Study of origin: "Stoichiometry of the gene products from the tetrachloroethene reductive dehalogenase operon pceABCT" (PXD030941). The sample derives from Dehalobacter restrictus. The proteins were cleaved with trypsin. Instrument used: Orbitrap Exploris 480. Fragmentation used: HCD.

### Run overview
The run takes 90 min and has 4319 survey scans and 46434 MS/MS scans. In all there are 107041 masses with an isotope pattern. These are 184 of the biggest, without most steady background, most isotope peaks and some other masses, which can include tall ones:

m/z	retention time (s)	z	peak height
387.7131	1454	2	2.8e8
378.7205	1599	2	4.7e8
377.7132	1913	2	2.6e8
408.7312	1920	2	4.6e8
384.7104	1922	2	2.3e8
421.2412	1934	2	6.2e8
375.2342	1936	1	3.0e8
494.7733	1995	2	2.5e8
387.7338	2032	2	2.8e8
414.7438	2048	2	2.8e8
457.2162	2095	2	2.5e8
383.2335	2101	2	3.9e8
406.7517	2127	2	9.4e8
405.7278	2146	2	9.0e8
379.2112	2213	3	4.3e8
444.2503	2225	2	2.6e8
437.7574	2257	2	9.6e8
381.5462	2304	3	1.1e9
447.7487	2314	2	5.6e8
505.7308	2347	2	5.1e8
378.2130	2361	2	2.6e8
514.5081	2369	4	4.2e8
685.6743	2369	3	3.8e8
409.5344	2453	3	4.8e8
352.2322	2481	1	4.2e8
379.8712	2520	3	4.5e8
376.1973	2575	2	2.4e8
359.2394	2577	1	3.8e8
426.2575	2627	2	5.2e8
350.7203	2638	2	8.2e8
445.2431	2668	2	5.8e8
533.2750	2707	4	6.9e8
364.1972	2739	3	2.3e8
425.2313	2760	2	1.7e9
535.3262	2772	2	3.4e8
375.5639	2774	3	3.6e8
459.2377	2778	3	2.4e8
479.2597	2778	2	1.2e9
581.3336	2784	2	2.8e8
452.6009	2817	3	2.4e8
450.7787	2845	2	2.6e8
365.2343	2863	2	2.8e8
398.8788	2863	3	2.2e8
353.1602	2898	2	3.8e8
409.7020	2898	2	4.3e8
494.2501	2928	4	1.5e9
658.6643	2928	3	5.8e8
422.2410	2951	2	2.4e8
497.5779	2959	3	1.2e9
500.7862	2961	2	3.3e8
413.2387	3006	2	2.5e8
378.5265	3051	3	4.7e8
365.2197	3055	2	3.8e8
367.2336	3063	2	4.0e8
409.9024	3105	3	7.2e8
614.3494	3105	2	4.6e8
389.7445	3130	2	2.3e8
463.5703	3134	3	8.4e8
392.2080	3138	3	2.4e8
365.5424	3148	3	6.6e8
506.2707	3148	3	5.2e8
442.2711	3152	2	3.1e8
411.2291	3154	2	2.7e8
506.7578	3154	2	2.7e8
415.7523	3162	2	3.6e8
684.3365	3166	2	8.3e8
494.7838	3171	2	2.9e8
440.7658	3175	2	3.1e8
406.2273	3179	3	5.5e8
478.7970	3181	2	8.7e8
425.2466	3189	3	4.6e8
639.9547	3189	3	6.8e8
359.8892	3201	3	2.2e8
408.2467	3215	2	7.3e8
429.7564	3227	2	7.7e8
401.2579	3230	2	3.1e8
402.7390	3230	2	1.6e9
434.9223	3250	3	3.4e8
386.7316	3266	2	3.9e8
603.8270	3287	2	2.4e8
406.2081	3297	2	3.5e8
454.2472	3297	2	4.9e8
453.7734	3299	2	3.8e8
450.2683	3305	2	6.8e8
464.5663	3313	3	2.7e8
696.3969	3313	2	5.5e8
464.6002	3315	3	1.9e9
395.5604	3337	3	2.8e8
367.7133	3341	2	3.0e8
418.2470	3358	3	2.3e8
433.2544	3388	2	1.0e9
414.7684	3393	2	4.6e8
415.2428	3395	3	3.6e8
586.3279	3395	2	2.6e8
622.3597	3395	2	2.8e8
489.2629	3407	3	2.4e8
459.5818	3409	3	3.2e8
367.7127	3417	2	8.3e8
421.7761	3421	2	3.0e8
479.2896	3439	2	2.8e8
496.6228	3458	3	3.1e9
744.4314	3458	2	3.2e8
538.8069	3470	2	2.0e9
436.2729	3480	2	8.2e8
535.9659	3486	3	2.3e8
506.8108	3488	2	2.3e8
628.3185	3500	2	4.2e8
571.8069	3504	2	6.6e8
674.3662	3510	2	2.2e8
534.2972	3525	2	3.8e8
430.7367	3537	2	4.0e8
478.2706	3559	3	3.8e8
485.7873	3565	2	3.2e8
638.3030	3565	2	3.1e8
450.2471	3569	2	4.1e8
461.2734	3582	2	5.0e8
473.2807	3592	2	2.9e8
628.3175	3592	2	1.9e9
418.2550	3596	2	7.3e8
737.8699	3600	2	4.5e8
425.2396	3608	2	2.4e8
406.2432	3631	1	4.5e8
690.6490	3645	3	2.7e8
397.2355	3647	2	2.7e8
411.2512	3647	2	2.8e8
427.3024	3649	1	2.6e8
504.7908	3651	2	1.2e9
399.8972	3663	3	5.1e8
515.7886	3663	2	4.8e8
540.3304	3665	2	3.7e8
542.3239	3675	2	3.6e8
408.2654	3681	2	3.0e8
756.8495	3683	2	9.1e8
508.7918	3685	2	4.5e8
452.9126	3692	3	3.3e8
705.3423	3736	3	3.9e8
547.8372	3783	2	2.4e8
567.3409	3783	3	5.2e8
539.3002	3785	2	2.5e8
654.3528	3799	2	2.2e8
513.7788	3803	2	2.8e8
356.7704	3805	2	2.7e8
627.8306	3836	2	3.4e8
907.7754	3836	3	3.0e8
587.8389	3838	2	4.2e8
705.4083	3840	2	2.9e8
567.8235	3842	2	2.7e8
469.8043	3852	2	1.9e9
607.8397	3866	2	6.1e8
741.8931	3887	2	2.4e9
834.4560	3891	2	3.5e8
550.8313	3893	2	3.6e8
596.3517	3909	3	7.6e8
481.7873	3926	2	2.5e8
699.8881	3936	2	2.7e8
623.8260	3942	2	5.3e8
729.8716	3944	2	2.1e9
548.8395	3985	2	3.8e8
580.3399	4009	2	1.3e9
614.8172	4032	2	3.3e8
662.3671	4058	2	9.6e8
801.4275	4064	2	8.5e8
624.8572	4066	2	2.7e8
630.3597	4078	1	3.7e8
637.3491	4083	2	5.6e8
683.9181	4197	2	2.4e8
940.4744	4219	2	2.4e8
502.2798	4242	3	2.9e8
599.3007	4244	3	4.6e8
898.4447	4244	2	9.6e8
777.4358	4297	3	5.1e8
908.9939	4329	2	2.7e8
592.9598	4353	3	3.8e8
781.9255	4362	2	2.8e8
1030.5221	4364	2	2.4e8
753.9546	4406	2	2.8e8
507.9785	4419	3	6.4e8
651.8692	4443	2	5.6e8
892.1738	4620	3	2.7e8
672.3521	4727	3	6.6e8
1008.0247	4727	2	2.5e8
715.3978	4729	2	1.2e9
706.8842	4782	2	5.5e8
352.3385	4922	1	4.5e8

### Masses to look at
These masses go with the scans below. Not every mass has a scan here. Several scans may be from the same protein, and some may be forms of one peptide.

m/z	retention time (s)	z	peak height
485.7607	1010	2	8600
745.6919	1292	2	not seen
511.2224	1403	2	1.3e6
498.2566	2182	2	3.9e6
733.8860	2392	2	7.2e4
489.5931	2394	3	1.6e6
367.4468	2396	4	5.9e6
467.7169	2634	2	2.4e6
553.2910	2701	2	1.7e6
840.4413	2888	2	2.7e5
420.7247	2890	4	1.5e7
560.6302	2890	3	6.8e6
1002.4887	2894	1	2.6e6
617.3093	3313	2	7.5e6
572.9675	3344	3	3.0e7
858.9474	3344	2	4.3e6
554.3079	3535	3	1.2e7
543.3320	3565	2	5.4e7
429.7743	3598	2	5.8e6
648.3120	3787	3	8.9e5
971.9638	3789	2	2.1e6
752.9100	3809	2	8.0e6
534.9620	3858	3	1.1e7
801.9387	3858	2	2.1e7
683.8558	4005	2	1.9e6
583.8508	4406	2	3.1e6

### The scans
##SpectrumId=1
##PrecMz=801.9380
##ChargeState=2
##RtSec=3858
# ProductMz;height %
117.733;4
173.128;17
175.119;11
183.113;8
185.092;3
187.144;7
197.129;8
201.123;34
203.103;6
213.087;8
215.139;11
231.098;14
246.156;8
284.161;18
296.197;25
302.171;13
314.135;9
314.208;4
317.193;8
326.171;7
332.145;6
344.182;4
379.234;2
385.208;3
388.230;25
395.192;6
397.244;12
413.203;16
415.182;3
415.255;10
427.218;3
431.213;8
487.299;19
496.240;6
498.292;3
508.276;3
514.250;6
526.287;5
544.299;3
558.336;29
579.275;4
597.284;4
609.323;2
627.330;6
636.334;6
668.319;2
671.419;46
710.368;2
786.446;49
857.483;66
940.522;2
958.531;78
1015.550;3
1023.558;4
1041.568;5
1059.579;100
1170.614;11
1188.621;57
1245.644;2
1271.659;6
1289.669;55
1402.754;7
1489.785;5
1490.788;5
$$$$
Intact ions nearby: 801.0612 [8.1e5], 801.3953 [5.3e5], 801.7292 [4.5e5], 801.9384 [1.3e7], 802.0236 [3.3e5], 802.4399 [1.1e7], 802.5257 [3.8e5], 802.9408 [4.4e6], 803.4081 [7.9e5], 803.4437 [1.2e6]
Assignments: y1 = 175.119; y2 = 246.156; y3 = 317.193; y4 = 388.230; y5 = 487.299; y6 = 558.336; y7 = 671.419; y8 = 786.446; y9 = 857.483; y10 = 958.531; y11 = 1059.579; y12 = 1188.621; y13 = 1289.669; y14 = 1402.754; y15 = 1489.785; b2 = 201.123; b3 = 314.208; b4 = 415.255; b5 = 544.299; y10-H2O = 940.522; y11-H2O = 1041.568; y12-H2O = 1170.614; y13-H2O = 1271.659; y13-H2O(2+) = 636.334; b2-H2O = 183.113; b3-H2O = 296.197; b4-H2O = 397.244; b5-H2O = 526.287; b6-H2O = 627.330; a2 = 173.128; int. TT-H2O = 185.092; int. LT-CO = 187.144; int. LT-H2O = 197.129; int. TT = 203.103; int. TE-H2O = 213.087; int. LT = 215.139; int. TE = 231.098; int. SLT-H2O = 284.161; int. SLT = 302.171; int. TET-H2O = 314.135; int. LTE-H2O = 326.171; int. TET = 332.145; int. LTE = 344.182; int. SLTE = 431.213; y15+i = 1490.788
Best match: ISLTETTADLAVAAAR (firm, 99%)

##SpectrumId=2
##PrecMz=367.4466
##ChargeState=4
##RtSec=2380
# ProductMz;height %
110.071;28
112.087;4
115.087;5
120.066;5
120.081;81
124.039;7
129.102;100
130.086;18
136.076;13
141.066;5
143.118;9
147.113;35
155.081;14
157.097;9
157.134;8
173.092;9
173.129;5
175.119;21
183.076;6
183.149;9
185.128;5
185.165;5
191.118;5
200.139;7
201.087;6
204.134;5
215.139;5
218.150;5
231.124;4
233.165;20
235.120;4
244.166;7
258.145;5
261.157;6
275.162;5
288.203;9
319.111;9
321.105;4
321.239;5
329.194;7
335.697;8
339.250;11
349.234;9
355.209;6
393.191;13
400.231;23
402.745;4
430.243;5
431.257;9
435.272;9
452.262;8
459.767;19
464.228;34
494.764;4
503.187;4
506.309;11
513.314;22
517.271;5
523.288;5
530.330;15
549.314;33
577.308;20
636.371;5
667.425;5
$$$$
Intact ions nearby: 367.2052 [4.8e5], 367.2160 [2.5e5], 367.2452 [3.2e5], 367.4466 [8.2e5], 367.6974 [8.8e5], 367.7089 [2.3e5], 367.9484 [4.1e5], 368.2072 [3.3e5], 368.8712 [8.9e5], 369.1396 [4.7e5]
Assignments: y1 = 147.113; y2 = 218.150; y3 = 355.209; y4 = 452.262; y5 = 549.314; y5(2+) = 275.162; b2 = 261.157; y1-H2O = 129.102; y1-NH3 = 130.086; y2-H2O = 200.139; y8-H2O(2+) = 430.243; y9-H2O(2+) = 494.764; a2 = 233.165; immonium H = 110.071; immonium F = 120.081
Best match: FIEAEEAKPPHAK (firm, 99%)

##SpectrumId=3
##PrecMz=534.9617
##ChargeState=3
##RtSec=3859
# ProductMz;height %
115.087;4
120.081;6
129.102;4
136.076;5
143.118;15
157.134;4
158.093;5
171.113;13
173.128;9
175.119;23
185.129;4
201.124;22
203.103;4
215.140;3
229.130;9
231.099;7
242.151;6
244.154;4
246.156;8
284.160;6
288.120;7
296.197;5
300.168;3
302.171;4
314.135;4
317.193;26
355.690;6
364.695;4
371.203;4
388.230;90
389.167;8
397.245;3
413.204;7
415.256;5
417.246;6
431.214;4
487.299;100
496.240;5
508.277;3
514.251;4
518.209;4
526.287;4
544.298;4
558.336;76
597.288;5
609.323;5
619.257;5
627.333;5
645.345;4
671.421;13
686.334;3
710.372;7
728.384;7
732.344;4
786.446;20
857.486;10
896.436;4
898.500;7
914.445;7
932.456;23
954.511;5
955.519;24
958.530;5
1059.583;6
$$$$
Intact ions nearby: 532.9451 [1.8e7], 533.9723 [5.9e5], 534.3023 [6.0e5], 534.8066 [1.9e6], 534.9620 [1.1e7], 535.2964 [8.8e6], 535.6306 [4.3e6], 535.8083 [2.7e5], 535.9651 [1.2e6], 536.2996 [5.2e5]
Same neutral mass as scan 1, in a different charge state and at about the same time. Recurring here: scan 1's y4, y5, y6, y7, y8, y9, y10 and y11.
Assignments: y1 = 175.119; y2 = 246.156; y3 = 317.193; y4 = 388.230; y5 = 487.299; y5(2+) = 244.154; y6 = 558.336; y7 = 671.421; y8 = 786.446; y9 = 857.486; y10 = 958.530; y11 = 1059.583; b2 = 201.124; b4 = 415.256; b5 = 544.298; b6 = 645.345; b9 = 932.456; y1-NH3 = 158.093; y2-NH3 = 229.130; y3-NH3 = 300.168; y4-NH3 = 371.203; b3-H2O = 296.197; b4-H2O = 397.245; b5-H2O = 526.287; b6-H2O = 627.333; b7-H2O = 728.384; b9-H2O = 914.445; a2 = 173.128; int. AV-CO = 143.118; int. LA-CO = 157.134; int. AV = 171.113; int. LA = 185.129; int. TT = 203.103; int. LT = 215.140; int. TE = 231.099; int. AVA = 242.151; int. SLT-H2O = 284.160; int. TAD = 288.120; int. SLT = 302.171; int. TTAD = 389.167; int. SLTE = 431.214
Best match: ISLTETTADLAVAAAR (firm, 99%)

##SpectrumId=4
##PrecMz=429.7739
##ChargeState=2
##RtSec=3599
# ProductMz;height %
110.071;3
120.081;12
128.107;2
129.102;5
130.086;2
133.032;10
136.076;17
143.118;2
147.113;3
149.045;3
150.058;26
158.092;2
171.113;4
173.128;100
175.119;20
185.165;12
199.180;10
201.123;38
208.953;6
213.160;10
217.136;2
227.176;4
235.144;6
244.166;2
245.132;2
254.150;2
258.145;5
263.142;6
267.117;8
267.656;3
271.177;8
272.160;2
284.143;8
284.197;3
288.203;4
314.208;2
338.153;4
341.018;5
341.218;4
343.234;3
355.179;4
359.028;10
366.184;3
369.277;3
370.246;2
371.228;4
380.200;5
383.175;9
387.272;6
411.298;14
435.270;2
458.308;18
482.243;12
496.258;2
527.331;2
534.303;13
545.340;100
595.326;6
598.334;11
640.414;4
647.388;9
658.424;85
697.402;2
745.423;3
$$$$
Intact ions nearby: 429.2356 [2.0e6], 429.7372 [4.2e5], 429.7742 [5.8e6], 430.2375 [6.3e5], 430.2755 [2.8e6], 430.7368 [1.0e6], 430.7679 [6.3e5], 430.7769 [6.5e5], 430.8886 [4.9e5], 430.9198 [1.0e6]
Assignments: y1 = 175.119; y2 = 288.203; y3 = 387.272; y4 = 458.308; y5 = 545.340; y6 = 658.424; b2 = 201.123; b3 = 314.208; y1-NH3 = 158.092; y2-NH3 = 271.177; y3-NH3 = 370.246; y5-H2O = 527.331; y6-H2O = 640.414; a2 = 173.128; int. AV-CO = 143.118; int. AV = 171.113; int. VI-CO = 185.165; int. LI-CO = 199.180; int. VI = 213.160; int. LI = 227.176; int. ISA-H2O = 254.150; int. SAV = 258.145; int. ISA = 272.160; int. AVI = 284.197; int. ISAV = 371.228
Best match: SLISAVIR (tentative, 45%) / SIISAVIR (tentative, 45%)
Leucine and isoleucine cannot be told apart here.

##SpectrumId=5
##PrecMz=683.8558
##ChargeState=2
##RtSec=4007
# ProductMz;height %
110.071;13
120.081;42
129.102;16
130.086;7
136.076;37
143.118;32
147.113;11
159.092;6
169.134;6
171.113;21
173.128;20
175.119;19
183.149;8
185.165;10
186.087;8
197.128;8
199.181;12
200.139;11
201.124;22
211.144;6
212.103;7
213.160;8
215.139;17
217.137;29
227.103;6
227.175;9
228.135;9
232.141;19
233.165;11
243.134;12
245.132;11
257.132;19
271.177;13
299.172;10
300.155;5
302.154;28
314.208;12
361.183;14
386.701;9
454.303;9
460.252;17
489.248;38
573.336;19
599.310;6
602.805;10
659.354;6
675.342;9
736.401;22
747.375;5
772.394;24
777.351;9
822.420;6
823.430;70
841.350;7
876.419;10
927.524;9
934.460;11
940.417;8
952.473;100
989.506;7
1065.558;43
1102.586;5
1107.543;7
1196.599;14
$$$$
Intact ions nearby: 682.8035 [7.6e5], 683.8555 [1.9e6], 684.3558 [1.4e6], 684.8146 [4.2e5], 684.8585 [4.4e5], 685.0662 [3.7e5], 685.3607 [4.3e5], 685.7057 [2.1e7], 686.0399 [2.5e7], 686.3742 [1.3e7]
Assignments: y1 = 175.119; y2 = 232.141; y3 = 361.183; y4 = 460.252; y5 = 573.336; y6 = 736.401; y7 = 823.430; y8 = 952.473; y9 = 1065.558; y10 = 1196.599; b2 = 171.113; b3 = 302.154; y8-H2O = 934.460; a2 = 143.118; p-NH3(2+) = 675.342; int. LV-CO = 185.165; int. LV = 213.160; int. IE-CO = 215.139; int. LM-CO = 217.137; int. IE = 243.134; int. LM = 245.132; immonium Y = 136.076
Best match: GLMIESYLVEGR (firm, 99%)

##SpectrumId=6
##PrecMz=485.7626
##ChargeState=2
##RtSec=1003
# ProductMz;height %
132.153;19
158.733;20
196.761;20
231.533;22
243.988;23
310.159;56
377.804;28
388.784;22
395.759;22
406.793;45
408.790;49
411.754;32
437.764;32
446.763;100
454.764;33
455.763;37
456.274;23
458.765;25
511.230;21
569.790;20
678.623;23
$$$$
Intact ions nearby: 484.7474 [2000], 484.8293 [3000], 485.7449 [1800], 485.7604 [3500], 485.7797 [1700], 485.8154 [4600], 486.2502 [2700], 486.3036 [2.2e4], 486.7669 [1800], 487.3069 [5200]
Assignments: no assignments
Best match: none found

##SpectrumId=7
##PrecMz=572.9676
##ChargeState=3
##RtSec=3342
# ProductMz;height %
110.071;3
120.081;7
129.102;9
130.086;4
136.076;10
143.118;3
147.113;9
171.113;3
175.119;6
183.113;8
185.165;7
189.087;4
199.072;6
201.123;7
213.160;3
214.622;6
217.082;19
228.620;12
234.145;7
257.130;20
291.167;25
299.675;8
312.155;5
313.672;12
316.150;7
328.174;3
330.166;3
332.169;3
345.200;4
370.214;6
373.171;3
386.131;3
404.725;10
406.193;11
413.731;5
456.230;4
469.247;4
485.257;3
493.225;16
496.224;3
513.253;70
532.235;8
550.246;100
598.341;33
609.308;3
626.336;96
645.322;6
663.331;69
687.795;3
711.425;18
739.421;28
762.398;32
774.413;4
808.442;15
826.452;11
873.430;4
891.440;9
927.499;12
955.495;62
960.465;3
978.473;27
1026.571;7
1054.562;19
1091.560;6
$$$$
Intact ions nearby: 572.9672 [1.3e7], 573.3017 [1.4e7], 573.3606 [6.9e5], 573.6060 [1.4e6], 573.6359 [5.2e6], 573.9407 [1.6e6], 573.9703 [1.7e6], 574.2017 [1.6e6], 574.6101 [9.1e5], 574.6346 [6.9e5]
Assignments: y1 = 147.113; y2 = 234.145; y3 = 291.167; y4 = 406.193; y5 = 493.225; y6 = 550.246; y7 = 663.331; y7(2+) = 332.169; y8 = 762.398; y9 = 891.440; y10 = 978.473; y11 = 1091.560; b3 = 328.174; b4 = 456.230; b4(2+) = 228.620; b5 = 513.253; b5(2+) = 257.130; b6 = 626.336; b6(2+) = 313.672; b7 = 739.421; b7(2+) = 370.214; b8 = 826.452; b8(2+) = 413.731; b9 = 955.495; b10 = 1054.562; y1-H2O = 129.102; y1-NH3 = 130.086; y6-H2O = 532.235; y7-H2O = 645.322; y9-H2O = 873.430; y10-H2O = 960.465; b5-NH3 = 496.224; b6-NH3 = 609.308; b8-H2O = 808.442; b8-H2O(2+) = 404.725; b9-H2O(2+) = 469.247; a5 = 485.257; a6 = 598.341; a7 = 711.425; a9 = 927.499; a10 = 1026.571; int. GI-CO = 143.118; int. GI = 171.113; int. IS-H2O = 183.113; int. VI-CO = 185.165; int. SE-CO = 189.087; int. SE-H2O = 199.072; int. IS = 201.123; int. VI = 213.160; int. SE = 217.082; int. ISE-H2O = 312.155; int. SEV = 316.150; int. ISE = 330.166; int. IGSD = 373.171
Best match: RGNQGIISEVIGSDGSK (firm, 99%)

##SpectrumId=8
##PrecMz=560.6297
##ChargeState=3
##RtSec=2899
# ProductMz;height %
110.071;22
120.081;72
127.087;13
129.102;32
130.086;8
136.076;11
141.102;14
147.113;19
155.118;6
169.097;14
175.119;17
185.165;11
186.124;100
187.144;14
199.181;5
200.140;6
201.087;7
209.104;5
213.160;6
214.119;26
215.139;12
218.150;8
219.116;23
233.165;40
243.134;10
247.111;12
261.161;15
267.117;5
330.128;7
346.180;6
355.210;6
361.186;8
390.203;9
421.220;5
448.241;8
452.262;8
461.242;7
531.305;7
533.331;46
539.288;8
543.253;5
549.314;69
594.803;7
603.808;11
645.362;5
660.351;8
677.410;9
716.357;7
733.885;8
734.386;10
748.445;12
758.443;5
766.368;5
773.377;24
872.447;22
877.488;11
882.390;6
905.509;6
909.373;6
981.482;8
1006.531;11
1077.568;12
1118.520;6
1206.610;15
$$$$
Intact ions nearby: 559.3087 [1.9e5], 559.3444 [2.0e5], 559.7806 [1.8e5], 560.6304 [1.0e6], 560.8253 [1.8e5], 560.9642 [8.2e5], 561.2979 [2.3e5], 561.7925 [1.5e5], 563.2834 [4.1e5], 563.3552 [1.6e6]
Relative to scan 2, the neutral mass is about 213.11 Da heavier. Shared peaks include that scan's y1, y2, y3, y4 and y5.
Assignments: y1 = 147.113; y2 = 218.150; y3 = 355.210; y4 = 452.262; y5 = 549.314; y6 = 677.410; y7 = 748.445; y8 = 877.488; y9 = 1006.531; y10 = 1077.568; y10(2+) = 539.288; y11 = 1206.610; y11(2+) = 603.808; y12(2+) = 660.351; y13(2+) = 733.885; b2 = 214.119; b3 = 361.186; y1-H2O = 129.102; y1-NH3 = 130.086; y2-H2O = 200.140; y11-H2O(2+) = 594.803; a2 = 186.124; int. EA = 201.087; int. HA = 209.104; int. IE-CO = 215.139; int. FI-CO = 233.165; int. IE = 243.134; int. FI = 261.161; int. EAE = 330.128; int. FIE = 390.203; int. FIEA = 461.242; immonium H = 110.071; immonium F = 120.081; y13(2+)+i = 734.386
Best match: NVFIEAEEAKPPHAK (firm, 99%)

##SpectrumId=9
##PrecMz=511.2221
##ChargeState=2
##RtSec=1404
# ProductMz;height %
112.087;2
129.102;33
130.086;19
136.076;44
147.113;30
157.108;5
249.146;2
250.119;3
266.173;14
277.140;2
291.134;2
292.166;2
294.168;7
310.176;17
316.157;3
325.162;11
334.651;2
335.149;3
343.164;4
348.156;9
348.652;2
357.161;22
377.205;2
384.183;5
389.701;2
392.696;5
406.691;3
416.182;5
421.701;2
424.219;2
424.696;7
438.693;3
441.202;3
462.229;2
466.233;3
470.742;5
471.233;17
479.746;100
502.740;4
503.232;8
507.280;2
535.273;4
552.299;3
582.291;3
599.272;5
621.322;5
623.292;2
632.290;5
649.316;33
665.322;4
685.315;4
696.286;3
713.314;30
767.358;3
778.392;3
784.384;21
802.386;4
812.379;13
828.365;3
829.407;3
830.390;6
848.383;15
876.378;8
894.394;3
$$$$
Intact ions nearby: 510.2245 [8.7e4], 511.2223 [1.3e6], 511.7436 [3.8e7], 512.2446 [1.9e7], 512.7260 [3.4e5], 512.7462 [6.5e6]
Assignments: no assignments
Best match: unassigned
Seems to contain ions of: RHM[Oxidation]GTNYK/2 at m/z 511.75, with y1 = 147.113; b2 = 294.168; y2 = 310.176; y3 = 424.219; b3 = 441.202; y5 = 582.291; b5 = 599.272; b6 = 713.314; b7 = 876.378

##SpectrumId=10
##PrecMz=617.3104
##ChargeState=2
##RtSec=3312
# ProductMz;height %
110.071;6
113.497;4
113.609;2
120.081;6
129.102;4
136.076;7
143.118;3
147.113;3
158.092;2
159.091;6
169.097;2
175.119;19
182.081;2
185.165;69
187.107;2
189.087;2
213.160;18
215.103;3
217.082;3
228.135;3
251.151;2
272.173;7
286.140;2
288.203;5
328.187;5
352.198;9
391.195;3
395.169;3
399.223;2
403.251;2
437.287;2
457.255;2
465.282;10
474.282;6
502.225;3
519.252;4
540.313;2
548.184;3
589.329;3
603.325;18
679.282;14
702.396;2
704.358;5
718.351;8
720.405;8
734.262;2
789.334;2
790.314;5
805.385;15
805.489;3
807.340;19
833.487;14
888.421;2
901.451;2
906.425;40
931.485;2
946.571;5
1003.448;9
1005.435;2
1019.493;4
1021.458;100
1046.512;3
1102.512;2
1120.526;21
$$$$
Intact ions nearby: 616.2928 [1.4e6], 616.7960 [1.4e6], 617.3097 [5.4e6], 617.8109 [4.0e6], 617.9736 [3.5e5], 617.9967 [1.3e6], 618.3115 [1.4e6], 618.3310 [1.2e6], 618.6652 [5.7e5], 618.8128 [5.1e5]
Assignments: y1 = 175.119; y2 = 288.203; y3 = 474.282; y4 = 603.325; y5 = 718.351; y6 = 805.385; y7 = 906.425; y8 = 1021.458; y9 = 1120.526; b2 = 213.160; b3 = 328.187; y1-NH3 = 158.092; y3-NH3 = 457.255; y7-H2O = 888.421; y8-H2O = 1003.448; y8-H2O(2+) = 502.225; y9-H2O = 1102.512; a2 = 185.165; int. VD-CO = 187.107; int. TS = 189.087; int. VD = 215.103; int. DT = 217.082; immonium W = 159.091
Best match: IVDTSDEWIR (firm, 99%)
Likely also present: ITHLPTGIIVQC[Carbamidomethyl]QSER/3 at m/z 618.00, with b3 = 352.198; y3 = 391.195; b4 = 465.282; y4 = 519.252; y5 = 679.282; b7 = 720.405; y6 = 807.340; b8 = 833.487; b9 = 946.571; y8 = 1019.493

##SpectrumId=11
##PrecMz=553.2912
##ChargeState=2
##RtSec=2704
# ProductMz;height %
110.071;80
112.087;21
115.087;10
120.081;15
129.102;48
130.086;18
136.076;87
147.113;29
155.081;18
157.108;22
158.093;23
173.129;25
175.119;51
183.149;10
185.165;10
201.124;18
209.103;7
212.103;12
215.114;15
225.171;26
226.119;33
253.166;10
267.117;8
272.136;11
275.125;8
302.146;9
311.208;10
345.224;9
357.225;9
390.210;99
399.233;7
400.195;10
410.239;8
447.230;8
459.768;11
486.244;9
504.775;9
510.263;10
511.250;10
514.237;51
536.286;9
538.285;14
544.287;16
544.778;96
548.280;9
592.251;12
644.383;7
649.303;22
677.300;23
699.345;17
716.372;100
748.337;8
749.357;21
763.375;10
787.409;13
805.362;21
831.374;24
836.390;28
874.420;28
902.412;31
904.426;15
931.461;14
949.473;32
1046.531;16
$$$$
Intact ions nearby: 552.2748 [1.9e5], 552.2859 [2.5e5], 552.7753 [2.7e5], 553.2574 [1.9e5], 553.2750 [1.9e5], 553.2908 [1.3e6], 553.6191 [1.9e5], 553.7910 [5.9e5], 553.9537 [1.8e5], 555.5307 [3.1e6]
Assignments: y1 = 175.119; y4 = 390.210; y7 = 749.357; y8 = 836.390; y9 = 949.473; b3 = 357.225; b6 = 716.372; b7 = 787.409; b9 = 931.461; y1-H2O = 157.108; y1-NH3 = 158.093; y2-NH3 = 215.114; y3-NH3 = 302.146; b2-NH3 = 253.166; b6-NH3 = 699.345; p-H2O(2+) = 544.287; p-NH3(2+) = 544.778; immonium R-NH3 = 112.087; immonium F = 120.081
Best match: RISPFDASGR (firm, 99%)

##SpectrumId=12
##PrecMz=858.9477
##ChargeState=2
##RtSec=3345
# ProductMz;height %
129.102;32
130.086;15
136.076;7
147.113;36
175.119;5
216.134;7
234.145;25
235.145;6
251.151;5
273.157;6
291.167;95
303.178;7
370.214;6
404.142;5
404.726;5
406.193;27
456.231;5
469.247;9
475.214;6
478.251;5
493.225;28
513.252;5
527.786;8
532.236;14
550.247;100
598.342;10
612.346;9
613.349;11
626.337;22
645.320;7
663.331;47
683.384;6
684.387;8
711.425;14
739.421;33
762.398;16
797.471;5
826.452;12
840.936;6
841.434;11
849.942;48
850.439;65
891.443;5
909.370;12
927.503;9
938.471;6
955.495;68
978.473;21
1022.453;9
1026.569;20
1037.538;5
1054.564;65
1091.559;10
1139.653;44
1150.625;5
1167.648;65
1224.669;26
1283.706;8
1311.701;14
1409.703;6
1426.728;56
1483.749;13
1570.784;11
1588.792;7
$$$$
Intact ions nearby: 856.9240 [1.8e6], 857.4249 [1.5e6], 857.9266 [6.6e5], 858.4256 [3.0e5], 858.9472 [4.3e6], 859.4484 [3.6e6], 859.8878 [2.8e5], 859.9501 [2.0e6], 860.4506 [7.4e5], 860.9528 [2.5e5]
The same neutral mass as scan 7, at another charge and at about the same time. Shared peaks include scan 7's y4, y5, y6, y7, y8, y9, y10 and y11.
Assignments: y1 = 147.113; y2 = 234.145; y3 = 291.167; y4 = 406.193; y5 = 493.225; y6 = 550.247; y7 = 663.331; y8 = 762.398; y9 = 891.443; y10 = 978.473; y11 = 1091.559; b4 = 456.231; b5 = 513.252; b6 = 626.337; b7 = 739.421; b8 = 826.452; b9 = 955.495; b9(2+) = 478.251; b10 = 1054.564; b10(2+) = 527.786; b11 = 1167.648; b12 = 1224.669; b13 = 1311.701; b14 = 1426.728; b15 = 1483.749; b16 = 1570.784; y1-H2O = 129.102; y1-NH3 = 130.086; y2-H2O = 216.134; y3-H2O = 273.157; y5-H2O = 475.214; y6-H2O = 532.236; y7-H2O = 645.320; b8-H2O(2+) = 404.726; b9-NH3 = 938.471; b9-H2O(2+) = 469.247; b10-NH3 = 1037.538; b11-NH3 = 1150.625; b14-NH3 = 1409.703; a6 = 598.342; a7 = 711.425; a9 = 927.503; a10 = 1026.569; a11 = 1139.653; a13 = 1283.706; p-H2O(2+) = 849.942; p-NH3(2+) = 850.439
Best match: RGNQGIISEVIGSDGSK (firm, 99%)

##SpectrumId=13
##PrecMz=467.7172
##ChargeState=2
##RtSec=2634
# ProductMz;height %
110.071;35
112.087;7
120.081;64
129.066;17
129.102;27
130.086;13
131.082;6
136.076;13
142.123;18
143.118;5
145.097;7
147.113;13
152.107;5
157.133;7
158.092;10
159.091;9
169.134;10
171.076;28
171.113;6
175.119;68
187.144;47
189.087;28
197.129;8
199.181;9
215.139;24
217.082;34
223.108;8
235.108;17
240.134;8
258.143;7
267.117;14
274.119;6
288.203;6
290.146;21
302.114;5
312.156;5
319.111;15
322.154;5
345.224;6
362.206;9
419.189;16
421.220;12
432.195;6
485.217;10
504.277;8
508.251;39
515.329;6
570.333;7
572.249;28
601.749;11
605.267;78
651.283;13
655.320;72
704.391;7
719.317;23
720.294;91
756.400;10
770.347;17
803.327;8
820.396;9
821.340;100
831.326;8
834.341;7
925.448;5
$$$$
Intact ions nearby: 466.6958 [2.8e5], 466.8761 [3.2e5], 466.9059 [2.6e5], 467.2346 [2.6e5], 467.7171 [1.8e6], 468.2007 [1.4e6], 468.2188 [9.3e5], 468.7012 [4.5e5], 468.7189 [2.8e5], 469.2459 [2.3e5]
Assignments: y1 = 175.119; y2 = 290.146; y3 = 419.189; y4 = 605.267; y5 = 720.294; y6 = 821.340; b2 = 215.139; y1-NH3 = 158.092; y6-H2O = 803.327; b2-H2O = 197.129; b3-H2O = 312.156; a2 = 187.144; immonium R-NH3 = 112.087; immonium W = 159.091
Best match: ITDWEDR (firm, 99%)

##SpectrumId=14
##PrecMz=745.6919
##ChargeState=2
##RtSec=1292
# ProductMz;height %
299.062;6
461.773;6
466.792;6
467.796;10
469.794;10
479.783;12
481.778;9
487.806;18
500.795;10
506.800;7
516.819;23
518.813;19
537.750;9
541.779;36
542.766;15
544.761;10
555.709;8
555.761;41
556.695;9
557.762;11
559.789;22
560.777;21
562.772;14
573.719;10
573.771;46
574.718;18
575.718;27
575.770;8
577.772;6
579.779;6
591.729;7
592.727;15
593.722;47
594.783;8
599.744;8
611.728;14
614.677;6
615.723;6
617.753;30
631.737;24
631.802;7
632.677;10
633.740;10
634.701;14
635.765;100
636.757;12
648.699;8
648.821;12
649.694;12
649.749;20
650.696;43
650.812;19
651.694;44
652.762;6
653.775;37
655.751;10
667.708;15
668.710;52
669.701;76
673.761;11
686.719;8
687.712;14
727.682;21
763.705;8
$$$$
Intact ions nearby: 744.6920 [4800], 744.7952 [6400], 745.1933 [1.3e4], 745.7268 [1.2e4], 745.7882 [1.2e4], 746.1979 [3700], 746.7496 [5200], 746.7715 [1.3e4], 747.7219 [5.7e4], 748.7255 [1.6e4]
Assignments: no assignments
Best match: no peptide assigned

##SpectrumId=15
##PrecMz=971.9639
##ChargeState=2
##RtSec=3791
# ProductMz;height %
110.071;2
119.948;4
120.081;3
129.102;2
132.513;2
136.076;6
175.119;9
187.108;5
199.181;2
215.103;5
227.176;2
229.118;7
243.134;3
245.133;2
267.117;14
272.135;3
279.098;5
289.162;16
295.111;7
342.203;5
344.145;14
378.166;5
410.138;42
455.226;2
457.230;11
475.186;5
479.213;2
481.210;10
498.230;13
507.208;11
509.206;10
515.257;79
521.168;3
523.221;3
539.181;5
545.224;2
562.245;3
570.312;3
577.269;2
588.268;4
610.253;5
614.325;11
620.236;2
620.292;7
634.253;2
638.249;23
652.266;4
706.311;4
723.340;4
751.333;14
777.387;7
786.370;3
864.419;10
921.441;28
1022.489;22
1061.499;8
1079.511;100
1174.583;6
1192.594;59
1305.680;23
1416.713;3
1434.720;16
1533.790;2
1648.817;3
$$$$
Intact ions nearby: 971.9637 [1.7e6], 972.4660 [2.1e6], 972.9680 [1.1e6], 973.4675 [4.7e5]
Assignments: y1 = 175.119; y2 = 289.162; y4 = 515.257; y5 = 614.325; y6 = 777.387; y11 = 1192.594; y12 = 1305.680; y13 = 1434.720; y14 = 1533.790; y15 = 1648.817; b2 = 295.111; b3 = 410.138; b4 = 509.206; b5 = 638.249; b6 = 751.333; b7 = 864.419; b8 = 921.441; b9 = 1022.489; b10 = 1079.511; y2-NH3 = 272.135; y4-NH3 = 498.230; y11-H2O = 1174.583; y13-H2O = 1416.713; b5-H2O = 620.236; b10-H2O = 1061.499; a2 = 267.117; a4 = 481.210; a5 = 610.253; a6 = 723.340; int. DV-CO = 187.108; int. II-CO = 199.181; int. DV = 215.103; int. II = 227.176; int. VE = 229.118; int. EI = 243.134; int. YD = 279.098; int. VEI = 342.203; int. DVE = 344.145; int. YDV = 378.166; int. DVEI = 457.230; int. YDVE = 507.208; immonium Y = 136.076
Best match: MYDVEIIGTGSYVPENR (firm, 99%)

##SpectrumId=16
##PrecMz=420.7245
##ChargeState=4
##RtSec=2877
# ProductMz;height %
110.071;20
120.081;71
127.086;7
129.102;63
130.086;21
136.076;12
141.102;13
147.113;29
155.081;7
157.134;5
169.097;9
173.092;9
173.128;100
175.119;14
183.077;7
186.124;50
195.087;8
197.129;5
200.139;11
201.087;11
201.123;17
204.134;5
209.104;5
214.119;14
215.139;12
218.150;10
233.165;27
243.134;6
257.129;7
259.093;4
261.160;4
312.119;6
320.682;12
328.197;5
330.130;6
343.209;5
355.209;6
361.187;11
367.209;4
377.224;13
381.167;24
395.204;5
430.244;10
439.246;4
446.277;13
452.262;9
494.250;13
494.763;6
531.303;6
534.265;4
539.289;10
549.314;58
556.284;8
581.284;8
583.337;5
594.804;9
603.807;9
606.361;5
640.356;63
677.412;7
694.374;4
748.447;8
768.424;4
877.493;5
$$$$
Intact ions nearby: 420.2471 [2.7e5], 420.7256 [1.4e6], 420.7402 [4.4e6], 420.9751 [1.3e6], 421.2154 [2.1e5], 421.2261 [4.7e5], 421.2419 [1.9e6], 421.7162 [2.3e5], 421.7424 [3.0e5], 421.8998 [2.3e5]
The same neutral mass as scan 8, in a different charge state and at about the same time. Recurring here: that scan's y3, y4, y5, y6, y7, y8, y10(2+) and y11(2+).
Assignments: y1 = 147.113; y2 = 218.150; y3 = 355.209; y4 = 452.262; y5 = 549.314; y6 = 677.412; y7 = 748.447; y8 = 877.493; y8(2+) = 439.246; y10(2+) = 539.289; y11(2+) = 603.807; b2 = 214.119; b3 = 361.187; y1-H2O = 129.102; y1-NH3 = 130.086; y2-H2O = 200.139; y2-NH3 = 201.123; y8-H2O(2+) = 430.244; y9-H2O(2+) = 494.763; y11-H2O(2+) = 594.804; a2 = 186.124; int. EA-CO = 173.092; int. EA-H2O = 183.077; int. EA = 201.087; int. HA = 209.104; int. IE-CO = 215.139; int. FI-CO = 233.165; int. IE = 243.134; int. EE = 259.093; int. FI = 261.160; int. EAE-H2O = 312.119; int. EAE = 330.130; immonium H = 110.071; immonium F = 120.081
Best match: NVFIEAEEAKPPHAK (firm, 99%)

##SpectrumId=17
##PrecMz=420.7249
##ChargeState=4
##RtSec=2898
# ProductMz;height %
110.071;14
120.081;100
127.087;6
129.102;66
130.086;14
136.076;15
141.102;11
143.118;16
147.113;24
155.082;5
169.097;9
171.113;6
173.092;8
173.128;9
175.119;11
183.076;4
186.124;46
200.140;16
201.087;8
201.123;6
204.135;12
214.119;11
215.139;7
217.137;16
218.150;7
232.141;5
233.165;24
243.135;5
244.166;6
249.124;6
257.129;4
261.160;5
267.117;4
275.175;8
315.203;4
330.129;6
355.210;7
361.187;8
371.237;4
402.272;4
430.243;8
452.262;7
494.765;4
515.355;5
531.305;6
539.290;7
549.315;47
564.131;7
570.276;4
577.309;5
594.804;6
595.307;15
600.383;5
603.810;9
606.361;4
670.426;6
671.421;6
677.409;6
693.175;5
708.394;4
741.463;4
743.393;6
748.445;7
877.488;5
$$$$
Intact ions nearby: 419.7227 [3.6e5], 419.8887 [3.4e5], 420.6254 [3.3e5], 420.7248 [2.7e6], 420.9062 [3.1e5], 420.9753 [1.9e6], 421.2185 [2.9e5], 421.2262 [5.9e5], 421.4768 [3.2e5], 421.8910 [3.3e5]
Same precursor as scan 16 and at about the same time. The peaks in common include scan 16's y3, y4, y5, y6, y7, y8, y10(2+) and y11(2+).
Assignments: y1 = 147.113; y2 = 218.150; y3 = 355.210; y4 = 452.262; y5 = 549.315; y6 = 677.409; y7 = 748.445; y8 = 877.488; y10(2+) = 539.290; y11(2+) = 603.810; b2 = 214.119; b3 = 361.187; y1-H2O = 129.102; y1-NH3 = 130.086; y2-H2O = 200.140; y2-NH3 = 201.123; y8-H2O(2+) = 430.243; y9-H2O(2+) = 494.765; y11-H2O(2+) = 594.804; a2 = 186.124; int. EA-CO = 173.092; int. EA-H2O = 183.076; int. EA = 201.087; int. IE-CO = 215.139; int. FI-CO = 233.165; int. IE = 243.135; int. FI = 261.160; int. EAE = 330.129; immonium H = 110.071; immonium F = 120.081
Best match: NVFIEAEEAKPPHAK (firm, 99%)

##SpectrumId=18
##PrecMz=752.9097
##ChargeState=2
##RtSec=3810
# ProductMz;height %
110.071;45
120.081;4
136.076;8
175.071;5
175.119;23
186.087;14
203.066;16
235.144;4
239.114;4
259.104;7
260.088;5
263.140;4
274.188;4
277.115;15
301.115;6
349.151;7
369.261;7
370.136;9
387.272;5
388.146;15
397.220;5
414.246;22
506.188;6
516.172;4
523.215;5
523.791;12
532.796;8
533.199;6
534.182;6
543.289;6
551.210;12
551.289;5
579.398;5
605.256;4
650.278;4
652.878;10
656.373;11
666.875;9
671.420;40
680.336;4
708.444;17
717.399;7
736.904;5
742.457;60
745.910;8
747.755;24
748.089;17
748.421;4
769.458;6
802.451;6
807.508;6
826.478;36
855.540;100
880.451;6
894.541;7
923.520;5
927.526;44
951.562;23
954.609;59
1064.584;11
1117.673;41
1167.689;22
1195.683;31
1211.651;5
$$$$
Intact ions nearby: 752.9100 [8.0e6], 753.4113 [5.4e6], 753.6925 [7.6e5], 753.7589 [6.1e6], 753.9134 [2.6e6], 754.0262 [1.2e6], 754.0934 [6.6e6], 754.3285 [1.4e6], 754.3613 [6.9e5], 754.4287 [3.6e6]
Assignments: y1 = 175.119; y2 = 274.188; y3 = 387.272; y6 = 671.420; y7 = 742.457; y8 = 855.540; y9 = 954.609; y10 = 1117.673; b2 = 203.066; b3 = 260.088; b4 = 388.146; b5 = 551.210; b6 = 650.278; b4-H2O = 370.136; b5-H2O = 533.199; b5-NH3 = 534.182; a2 = 175.071; a5 = 523.215; int. GQ = 186.087; int. YV-CO = 235.144; int. YV = 263.140; int. DGQ = 301.115; int. GQY = 349.151; immonium Y = 136.076
Best match: SDGQYVLAGNILVR (firm, 99%)
Likely also present: RVIPLEVSGPFHTGLLEPAAR/3 at m/z 753.76, with b3 = 369.261; y4 = 414.246; y5 = 543.289; b5 = 579.398; y6 = 656.373; b6 = 708.444; y7 = 769.458; b7 = 807.508; y8 = 826.478; b8 = 894.541; y9 = 927.526; b9 = 951.562; y10 = 1064.584; b11 = 1195.683; y11 = 1211.651

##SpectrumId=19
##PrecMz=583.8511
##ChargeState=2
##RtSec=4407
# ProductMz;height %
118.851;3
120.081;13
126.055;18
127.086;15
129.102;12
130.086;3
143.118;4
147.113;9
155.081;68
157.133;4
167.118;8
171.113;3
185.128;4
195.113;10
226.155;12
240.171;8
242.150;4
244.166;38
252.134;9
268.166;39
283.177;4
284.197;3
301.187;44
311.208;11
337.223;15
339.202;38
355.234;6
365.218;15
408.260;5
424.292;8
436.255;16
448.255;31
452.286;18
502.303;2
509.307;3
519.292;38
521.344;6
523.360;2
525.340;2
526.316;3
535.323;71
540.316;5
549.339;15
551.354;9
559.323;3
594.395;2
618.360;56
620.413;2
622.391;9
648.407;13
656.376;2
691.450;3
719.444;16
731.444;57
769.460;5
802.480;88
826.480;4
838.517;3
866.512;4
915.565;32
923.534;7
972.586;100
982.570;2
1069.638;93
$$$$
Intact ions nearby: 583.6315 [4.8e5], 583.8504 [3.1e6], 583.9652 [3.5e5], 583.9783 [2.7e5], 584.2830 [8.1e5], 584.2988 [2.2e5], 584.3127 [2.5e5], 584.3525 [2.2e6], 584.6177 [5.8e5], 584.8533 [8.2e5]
Assignments: y1 = 147.113; y2 = 244.166; y3 = 301.187; y4 = 448.255; y5 = 519.292; y6 = 618.360; y7 = 731.444; y8 = 802.480; y9 = 915.565; y10 = 972.586; y11 = 1069.638; y11(2+) = 535.323; b2 = 195.113; b3 = 252.134; b4 = 365.218; b5 = 436.255; b6 = 549.339; b7 = 648.407; b8 = 719.444; b9 = 866.512; b10 = 923.534; y1-H2O = 129.102; y1-NH3 = 130.086; y2-H2O = 226.155; y3-H2O = 283.177; a2 = 167.118; a4 = 337.223; a5 = 408.260; a6 = 521.344; a7 = 620.413; a8 = 691.450; a9 = 838.517; int. PG-CO = 127.086; int. GL-CO = 143.118; int. PG = 155.081; int. LA-CO = 157.133; int. GL = 171.113; int. LA = 185.128; int. GLA = 242.150; int. PGL = 268.166; int. AIV = 284.197; int. PGLA = 339.202; int. GLAI = 355.234; int. PGLAI = 452.286; int. PGLAIV = 551.354; immonium F = 120.081
Best match: PPGLAIVAFGPK (firm, 99%)

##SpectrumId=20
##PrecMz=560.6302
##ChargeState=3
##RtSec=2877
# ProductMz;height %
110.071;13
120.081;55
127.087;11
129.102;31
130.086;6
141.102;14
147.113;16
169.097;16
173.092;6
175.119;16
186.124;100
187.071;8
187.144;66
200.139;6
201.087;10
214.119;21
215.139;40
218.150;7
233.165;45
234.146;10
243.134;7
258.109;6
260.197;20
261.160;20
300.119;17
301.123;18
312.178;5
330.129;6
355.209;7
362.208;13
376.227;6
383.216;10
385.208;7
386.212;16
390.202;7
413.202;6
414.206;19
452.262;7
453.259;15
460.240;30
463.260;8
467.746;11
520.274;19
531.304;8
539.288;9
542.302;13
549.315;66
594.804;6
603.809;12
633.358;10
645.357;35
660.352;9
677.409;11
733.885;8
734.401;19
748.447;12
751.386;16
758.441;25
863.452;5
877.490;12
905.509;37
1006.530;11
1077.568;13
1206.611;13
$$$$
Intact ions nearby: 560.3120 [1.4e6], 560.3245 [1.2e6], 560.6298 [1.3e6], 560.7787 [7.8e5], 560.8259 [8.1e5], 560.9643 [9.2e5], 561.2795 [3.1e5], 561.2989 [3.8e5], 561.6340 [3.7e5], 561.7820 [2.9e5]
The same neutral mass as scan 16, at another charge and at about the same time. The peaks in common include that scan's y3, y4, y5, y6, y7, y8, y10(2+) and y11(2+).
Assignments: y1 = 147.113; y2 = 218.150; y3 = 355.209; y4 = 452.262; y5 = 549.315; y6 = 677.409; y7 = 748.447; y8 = 877.490; y9 = 1006.530; y10 = 1077.568; y10(2+) = 539.288; y11 = 1206.611; y11(2+) = 603.809; y12(2+) = 660.352; y13(2+) = 733.885; b2 = 214.119; y1-H2O = 129.102; y1-NH3 = 130.086; y2-H2O = 200.139; y11-H2O(2+) = 594.804; a2 = 186.124; int. EAE = 330.129; int. FIE = 390.202; immonium H = 110.071; immonium F = 120.081
Best match: NVFIEAEEAKPPHAK (firm, 99%)
Likely also present: TLFLGKPESK/2 at m/z 560.32, with b2 = 215.139; y2 = 234.146; b3 = 362.208; y4 = 460.240; y6 = 645.357; y7 = 758.441; y8 = 905.509

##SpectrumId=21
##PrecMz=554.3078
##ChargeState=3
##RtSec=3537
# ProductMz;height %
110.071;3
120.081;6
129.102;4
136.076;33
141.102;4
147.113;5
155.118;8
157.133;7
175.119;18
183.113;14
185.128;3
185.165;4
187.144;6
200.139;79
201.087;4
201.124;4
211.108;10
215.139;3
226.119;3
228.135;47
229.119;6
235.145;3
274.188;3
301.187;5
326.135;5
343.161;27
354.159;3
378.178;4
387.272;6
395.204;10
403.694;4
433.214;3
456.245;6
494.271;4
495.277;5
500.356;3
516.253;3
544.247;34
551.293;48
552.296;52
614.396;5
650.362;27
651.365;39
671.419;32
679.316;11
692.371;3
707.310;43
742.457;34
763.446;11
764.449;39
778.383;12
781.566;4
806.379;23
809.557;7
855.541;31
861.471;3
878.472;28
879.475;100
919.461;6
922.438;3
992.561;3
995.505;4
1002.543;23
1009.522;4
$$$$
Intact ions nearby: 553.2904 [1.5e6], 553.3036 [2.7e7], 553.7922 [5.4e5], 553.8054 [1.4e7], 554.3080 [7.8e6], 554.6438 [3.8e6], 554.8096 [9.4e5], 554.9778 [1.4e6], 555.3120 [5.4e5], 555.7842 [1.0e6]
Against scan 18, this peptide measures about 156.10 Da heavier. The peaks in common include that scan's y1, y2, y3, y6, y7 and y8. Shifted by that mass: that scan's b4 to 544.247 (b5 here), b5 to 707.310 (b6 here), b6 to 806.379 (b7 here).
Assignments: y1 = 175.119; y2 = 274.188; y3 = 387.272; y4 = 500.356; y5 = 614.396; y6 = 671.419; y7 = 742.457; y8 = 855.541; b5 = 544.247; b6 = 707.310; b6(2+) = 354.159; b7 = 806.379; b7(2+) = 403.694; b8 = 919.461; a5 = 516.253; a6 = 679.316; a7 = 778.383; immonium Y = 136.076
Best match: RSDGQYVLAGNILVR (firm, 99%)
Likely also present: NLDLVGVGYR/2 at m/z 553.30, with b2 = 228.135; b3 = 343.161; y3 = 395.204; b4 = 456.245; y4 = 494.271; y5 = 551.293; y6 = 650.362; y7 = 763.446; y8 = 878.472

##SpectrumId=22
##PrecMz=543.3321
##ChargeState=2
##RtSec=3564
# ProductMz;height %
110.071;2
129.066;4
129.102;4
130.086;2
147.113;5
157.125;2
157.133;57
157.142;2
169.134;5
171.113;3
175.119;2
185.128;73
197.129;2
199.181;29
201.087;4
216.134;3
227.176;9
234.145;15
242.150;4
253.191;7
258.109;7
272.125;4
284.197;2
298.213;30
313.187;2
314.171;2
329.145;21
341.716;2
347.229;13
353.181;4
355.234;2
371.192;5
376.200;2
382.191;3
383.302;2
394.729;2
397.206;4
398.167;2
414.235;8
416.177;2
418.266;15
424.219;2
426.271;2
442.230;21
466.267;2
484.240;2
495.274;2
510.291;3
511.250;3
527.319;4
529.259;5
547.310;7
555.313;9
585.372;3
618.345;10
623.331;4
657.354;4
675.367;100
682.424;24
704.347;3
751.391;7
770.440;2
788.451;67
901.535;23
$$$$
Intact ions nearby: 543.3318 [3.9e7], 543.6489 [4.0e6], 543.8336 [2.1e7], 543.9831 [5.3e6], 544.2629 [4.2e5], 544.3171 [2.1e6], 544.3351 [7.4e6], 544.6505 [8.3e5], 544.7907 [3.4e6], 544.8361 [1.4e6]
Assignments: y1 = 147.113; y2 = 234.145; y3 = 347.229; y4 = 418.266; y5 = 547.310; y6 = 618.345; y7 = 675.367; y8 = 788.451; y8(2+) = 394.729; y9 = 901.535; b2 = 185.128; b3 = 298.213; y1-H2O = 129.102; y1-NH3 = 130.086; y2-H2O = 216.134; y7-H2O = 657.354; y8-H2O = 770.440; a2 = 157.133; int. GA = 129.066; int. IG = 171.113; int. LI-CO = 199.181; int. AE = 201.087; int. LI = 227.176; int. IGA = 242.150; int. GAE = 258.109; int. AEA = 272.125; int. IIG = 284.197; int. EAL = 314.171; int. GAEA = 329.145; int. IIGA = 355.234; int. IGAE = 371.192
Best match: ALIIGAEALSK (firm, 99%)
Likely also present: LMHIGAQPVPPSLIR/3 at m/z 543.65, with y1 = 175.119; b3 = 382.191; b4 = 495.274; y5 = 585.372; b6 = 623.331; y6 = 682.424; b7 = 751.391

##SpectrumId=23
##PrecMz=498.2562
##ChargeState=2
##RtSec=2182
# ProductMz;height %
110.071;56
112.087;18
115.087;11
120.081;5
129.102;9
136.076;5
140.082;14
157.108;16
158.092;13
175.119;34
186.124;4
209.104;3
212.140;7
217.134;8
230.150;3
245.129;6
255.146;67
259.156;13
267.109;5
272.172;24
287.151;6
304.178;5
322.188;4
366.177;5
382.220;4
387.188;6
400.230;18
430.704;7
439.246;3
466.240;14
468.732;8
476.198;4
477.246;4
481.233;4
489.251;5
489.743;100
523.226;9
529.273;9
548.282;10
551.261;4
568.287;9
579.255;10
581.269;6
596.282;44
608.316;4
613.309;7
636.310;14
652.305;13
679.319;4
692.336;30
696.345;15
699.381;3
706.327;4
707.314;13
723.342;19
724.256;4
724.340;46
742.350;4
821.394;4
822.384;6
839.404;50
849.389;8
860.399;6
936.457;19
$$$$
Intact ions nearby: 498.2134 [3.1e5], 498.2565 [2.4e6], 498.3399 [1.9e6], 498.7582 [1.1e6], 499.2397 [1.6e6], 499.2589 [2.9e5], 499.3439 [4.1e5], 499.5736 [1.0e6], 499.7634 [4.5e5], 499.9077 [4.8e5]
Assignments: y1 = 175.119; y2 = 272.172; y3 = 400.230; y4 = 529.273; y5 = 692.336; y6 = 839.404; b2 = 304.178; b4 = 596.282; b5 = 724.340; b6 = 821.394; y1-H2O = 157.108; y1-NH3 = 158.092; y2-NH3 = 255.146; y3-H2O = 382.220; y6-NH3 = 822.384; b2-NH3 = 287.151; b4-NH3 = 579.255; b5-H2O = 706.327; b5-NH3 = 707.314; a3 = 439.246; a4 = 568.287; a5 = 696.345; p-H2O(2+) = 489.251; p-NH3(2+) = 489.743; immonium R-NH3 = 112.087; immonium F = 120.081; immonium Y = 136.076
Best match: RFYEQPR (firm, 99%)
Likely also present: HEQGAIHAADGYAR/3 at m/z 499.24, with b2 = 267.109; y4 = 466.240; b5 = 523.226; y5 = 581.269; b6 = 636.310; y6 = 652.305; y7 = 723.342; y8 = 860.399

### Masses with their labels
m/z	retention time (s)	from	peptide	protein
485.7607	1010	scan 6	not assigned	-
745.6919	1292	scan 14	not assigned	-
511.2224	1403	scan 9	not assigned	-
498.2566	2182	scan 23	RFYEQPR	Phospho-2-dehydro-3-deoxyheptonate aldolase (A0A857DJV6)
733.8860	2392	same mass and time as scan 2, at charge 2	FIEAEEAKPPHAK	fabH
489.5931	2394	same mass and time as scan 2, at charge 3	FIEAEEAKPPHAK	fabH
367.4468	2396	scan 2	FIEAEEAKPPHAK	fabH
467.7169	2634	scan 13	ITDWEDR	fabH
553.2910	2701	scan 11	RISPFDASGR	-
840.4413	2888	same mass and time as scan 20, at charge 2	NVFIEAEEAKPPHAK	fabH
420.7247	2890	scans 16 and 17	NVFIEAEEAKPPHAK	fabH
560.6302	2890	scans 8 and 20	NVFIEAEEAKPPHAK	fabH
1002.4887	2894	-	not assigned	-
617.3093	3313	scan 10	IVDTSDEWIR	fabH
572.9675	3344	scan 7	RGNQGIISEVIGSDGSK	fabH
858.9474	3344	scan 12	RGNQGIISEVIGSDGSK	fabH
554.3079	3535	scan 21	RSDGQYVLAGNILVR	rpmA
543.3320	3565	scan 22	ALIIGAEALSK	fabH
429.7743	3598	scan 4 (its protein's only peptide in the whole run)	SLISAVIR (I or L uncertain)	Transglycosylase SLT domain-containing protein (A0A857DGR4) (rests on one peptide)
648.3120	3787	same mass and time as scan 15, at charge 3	MYDVEIIGTGSYVPENR	fabH
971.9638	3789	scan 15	MYDVEIIGTGSYVPENR	fabH
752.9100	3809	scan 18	SDGQYVLAGNILVR	rpmA
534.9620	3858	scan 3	ISLTETTADLAVAAAR	fabH
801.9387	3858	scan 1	ISLTETTADLAVAAAR	fabH
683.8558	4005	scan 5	GLMIESYLVEGR	Phospho-2-dehydro-3-deoxyheptonate aldolase (A0A857DJV6)
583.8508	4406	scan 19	PPGLAIVAFGPK	-

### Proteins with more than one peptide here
- Scans 1, 2, 3, 7, 8, 10, 12, 13, 15, 16, 17, 20 and 22: 8 peptides of Beta-ketoacyl-[acyl-carrier-protein] synthase III (fabH, A0A857DMB1). These scans cover residues 1-17, 26-35, 45-60, 134-151, 168-184 and 197-211 of its 327 residues.
- Scans 5 and 23: 2 peptides of Phospho-2-dehydro-3-deoxyheptonate aldolase (GQ588_09700, A0A857DJV6). These scans cover residues 271-277 and 298-309 of its 342 residues.
- Scans 18 and 21: 2 peptides of Large ribosomal subunit protein bL27 (rpmA, A0A857DGF1). These scans cover residues 25-39 of its 91 residues.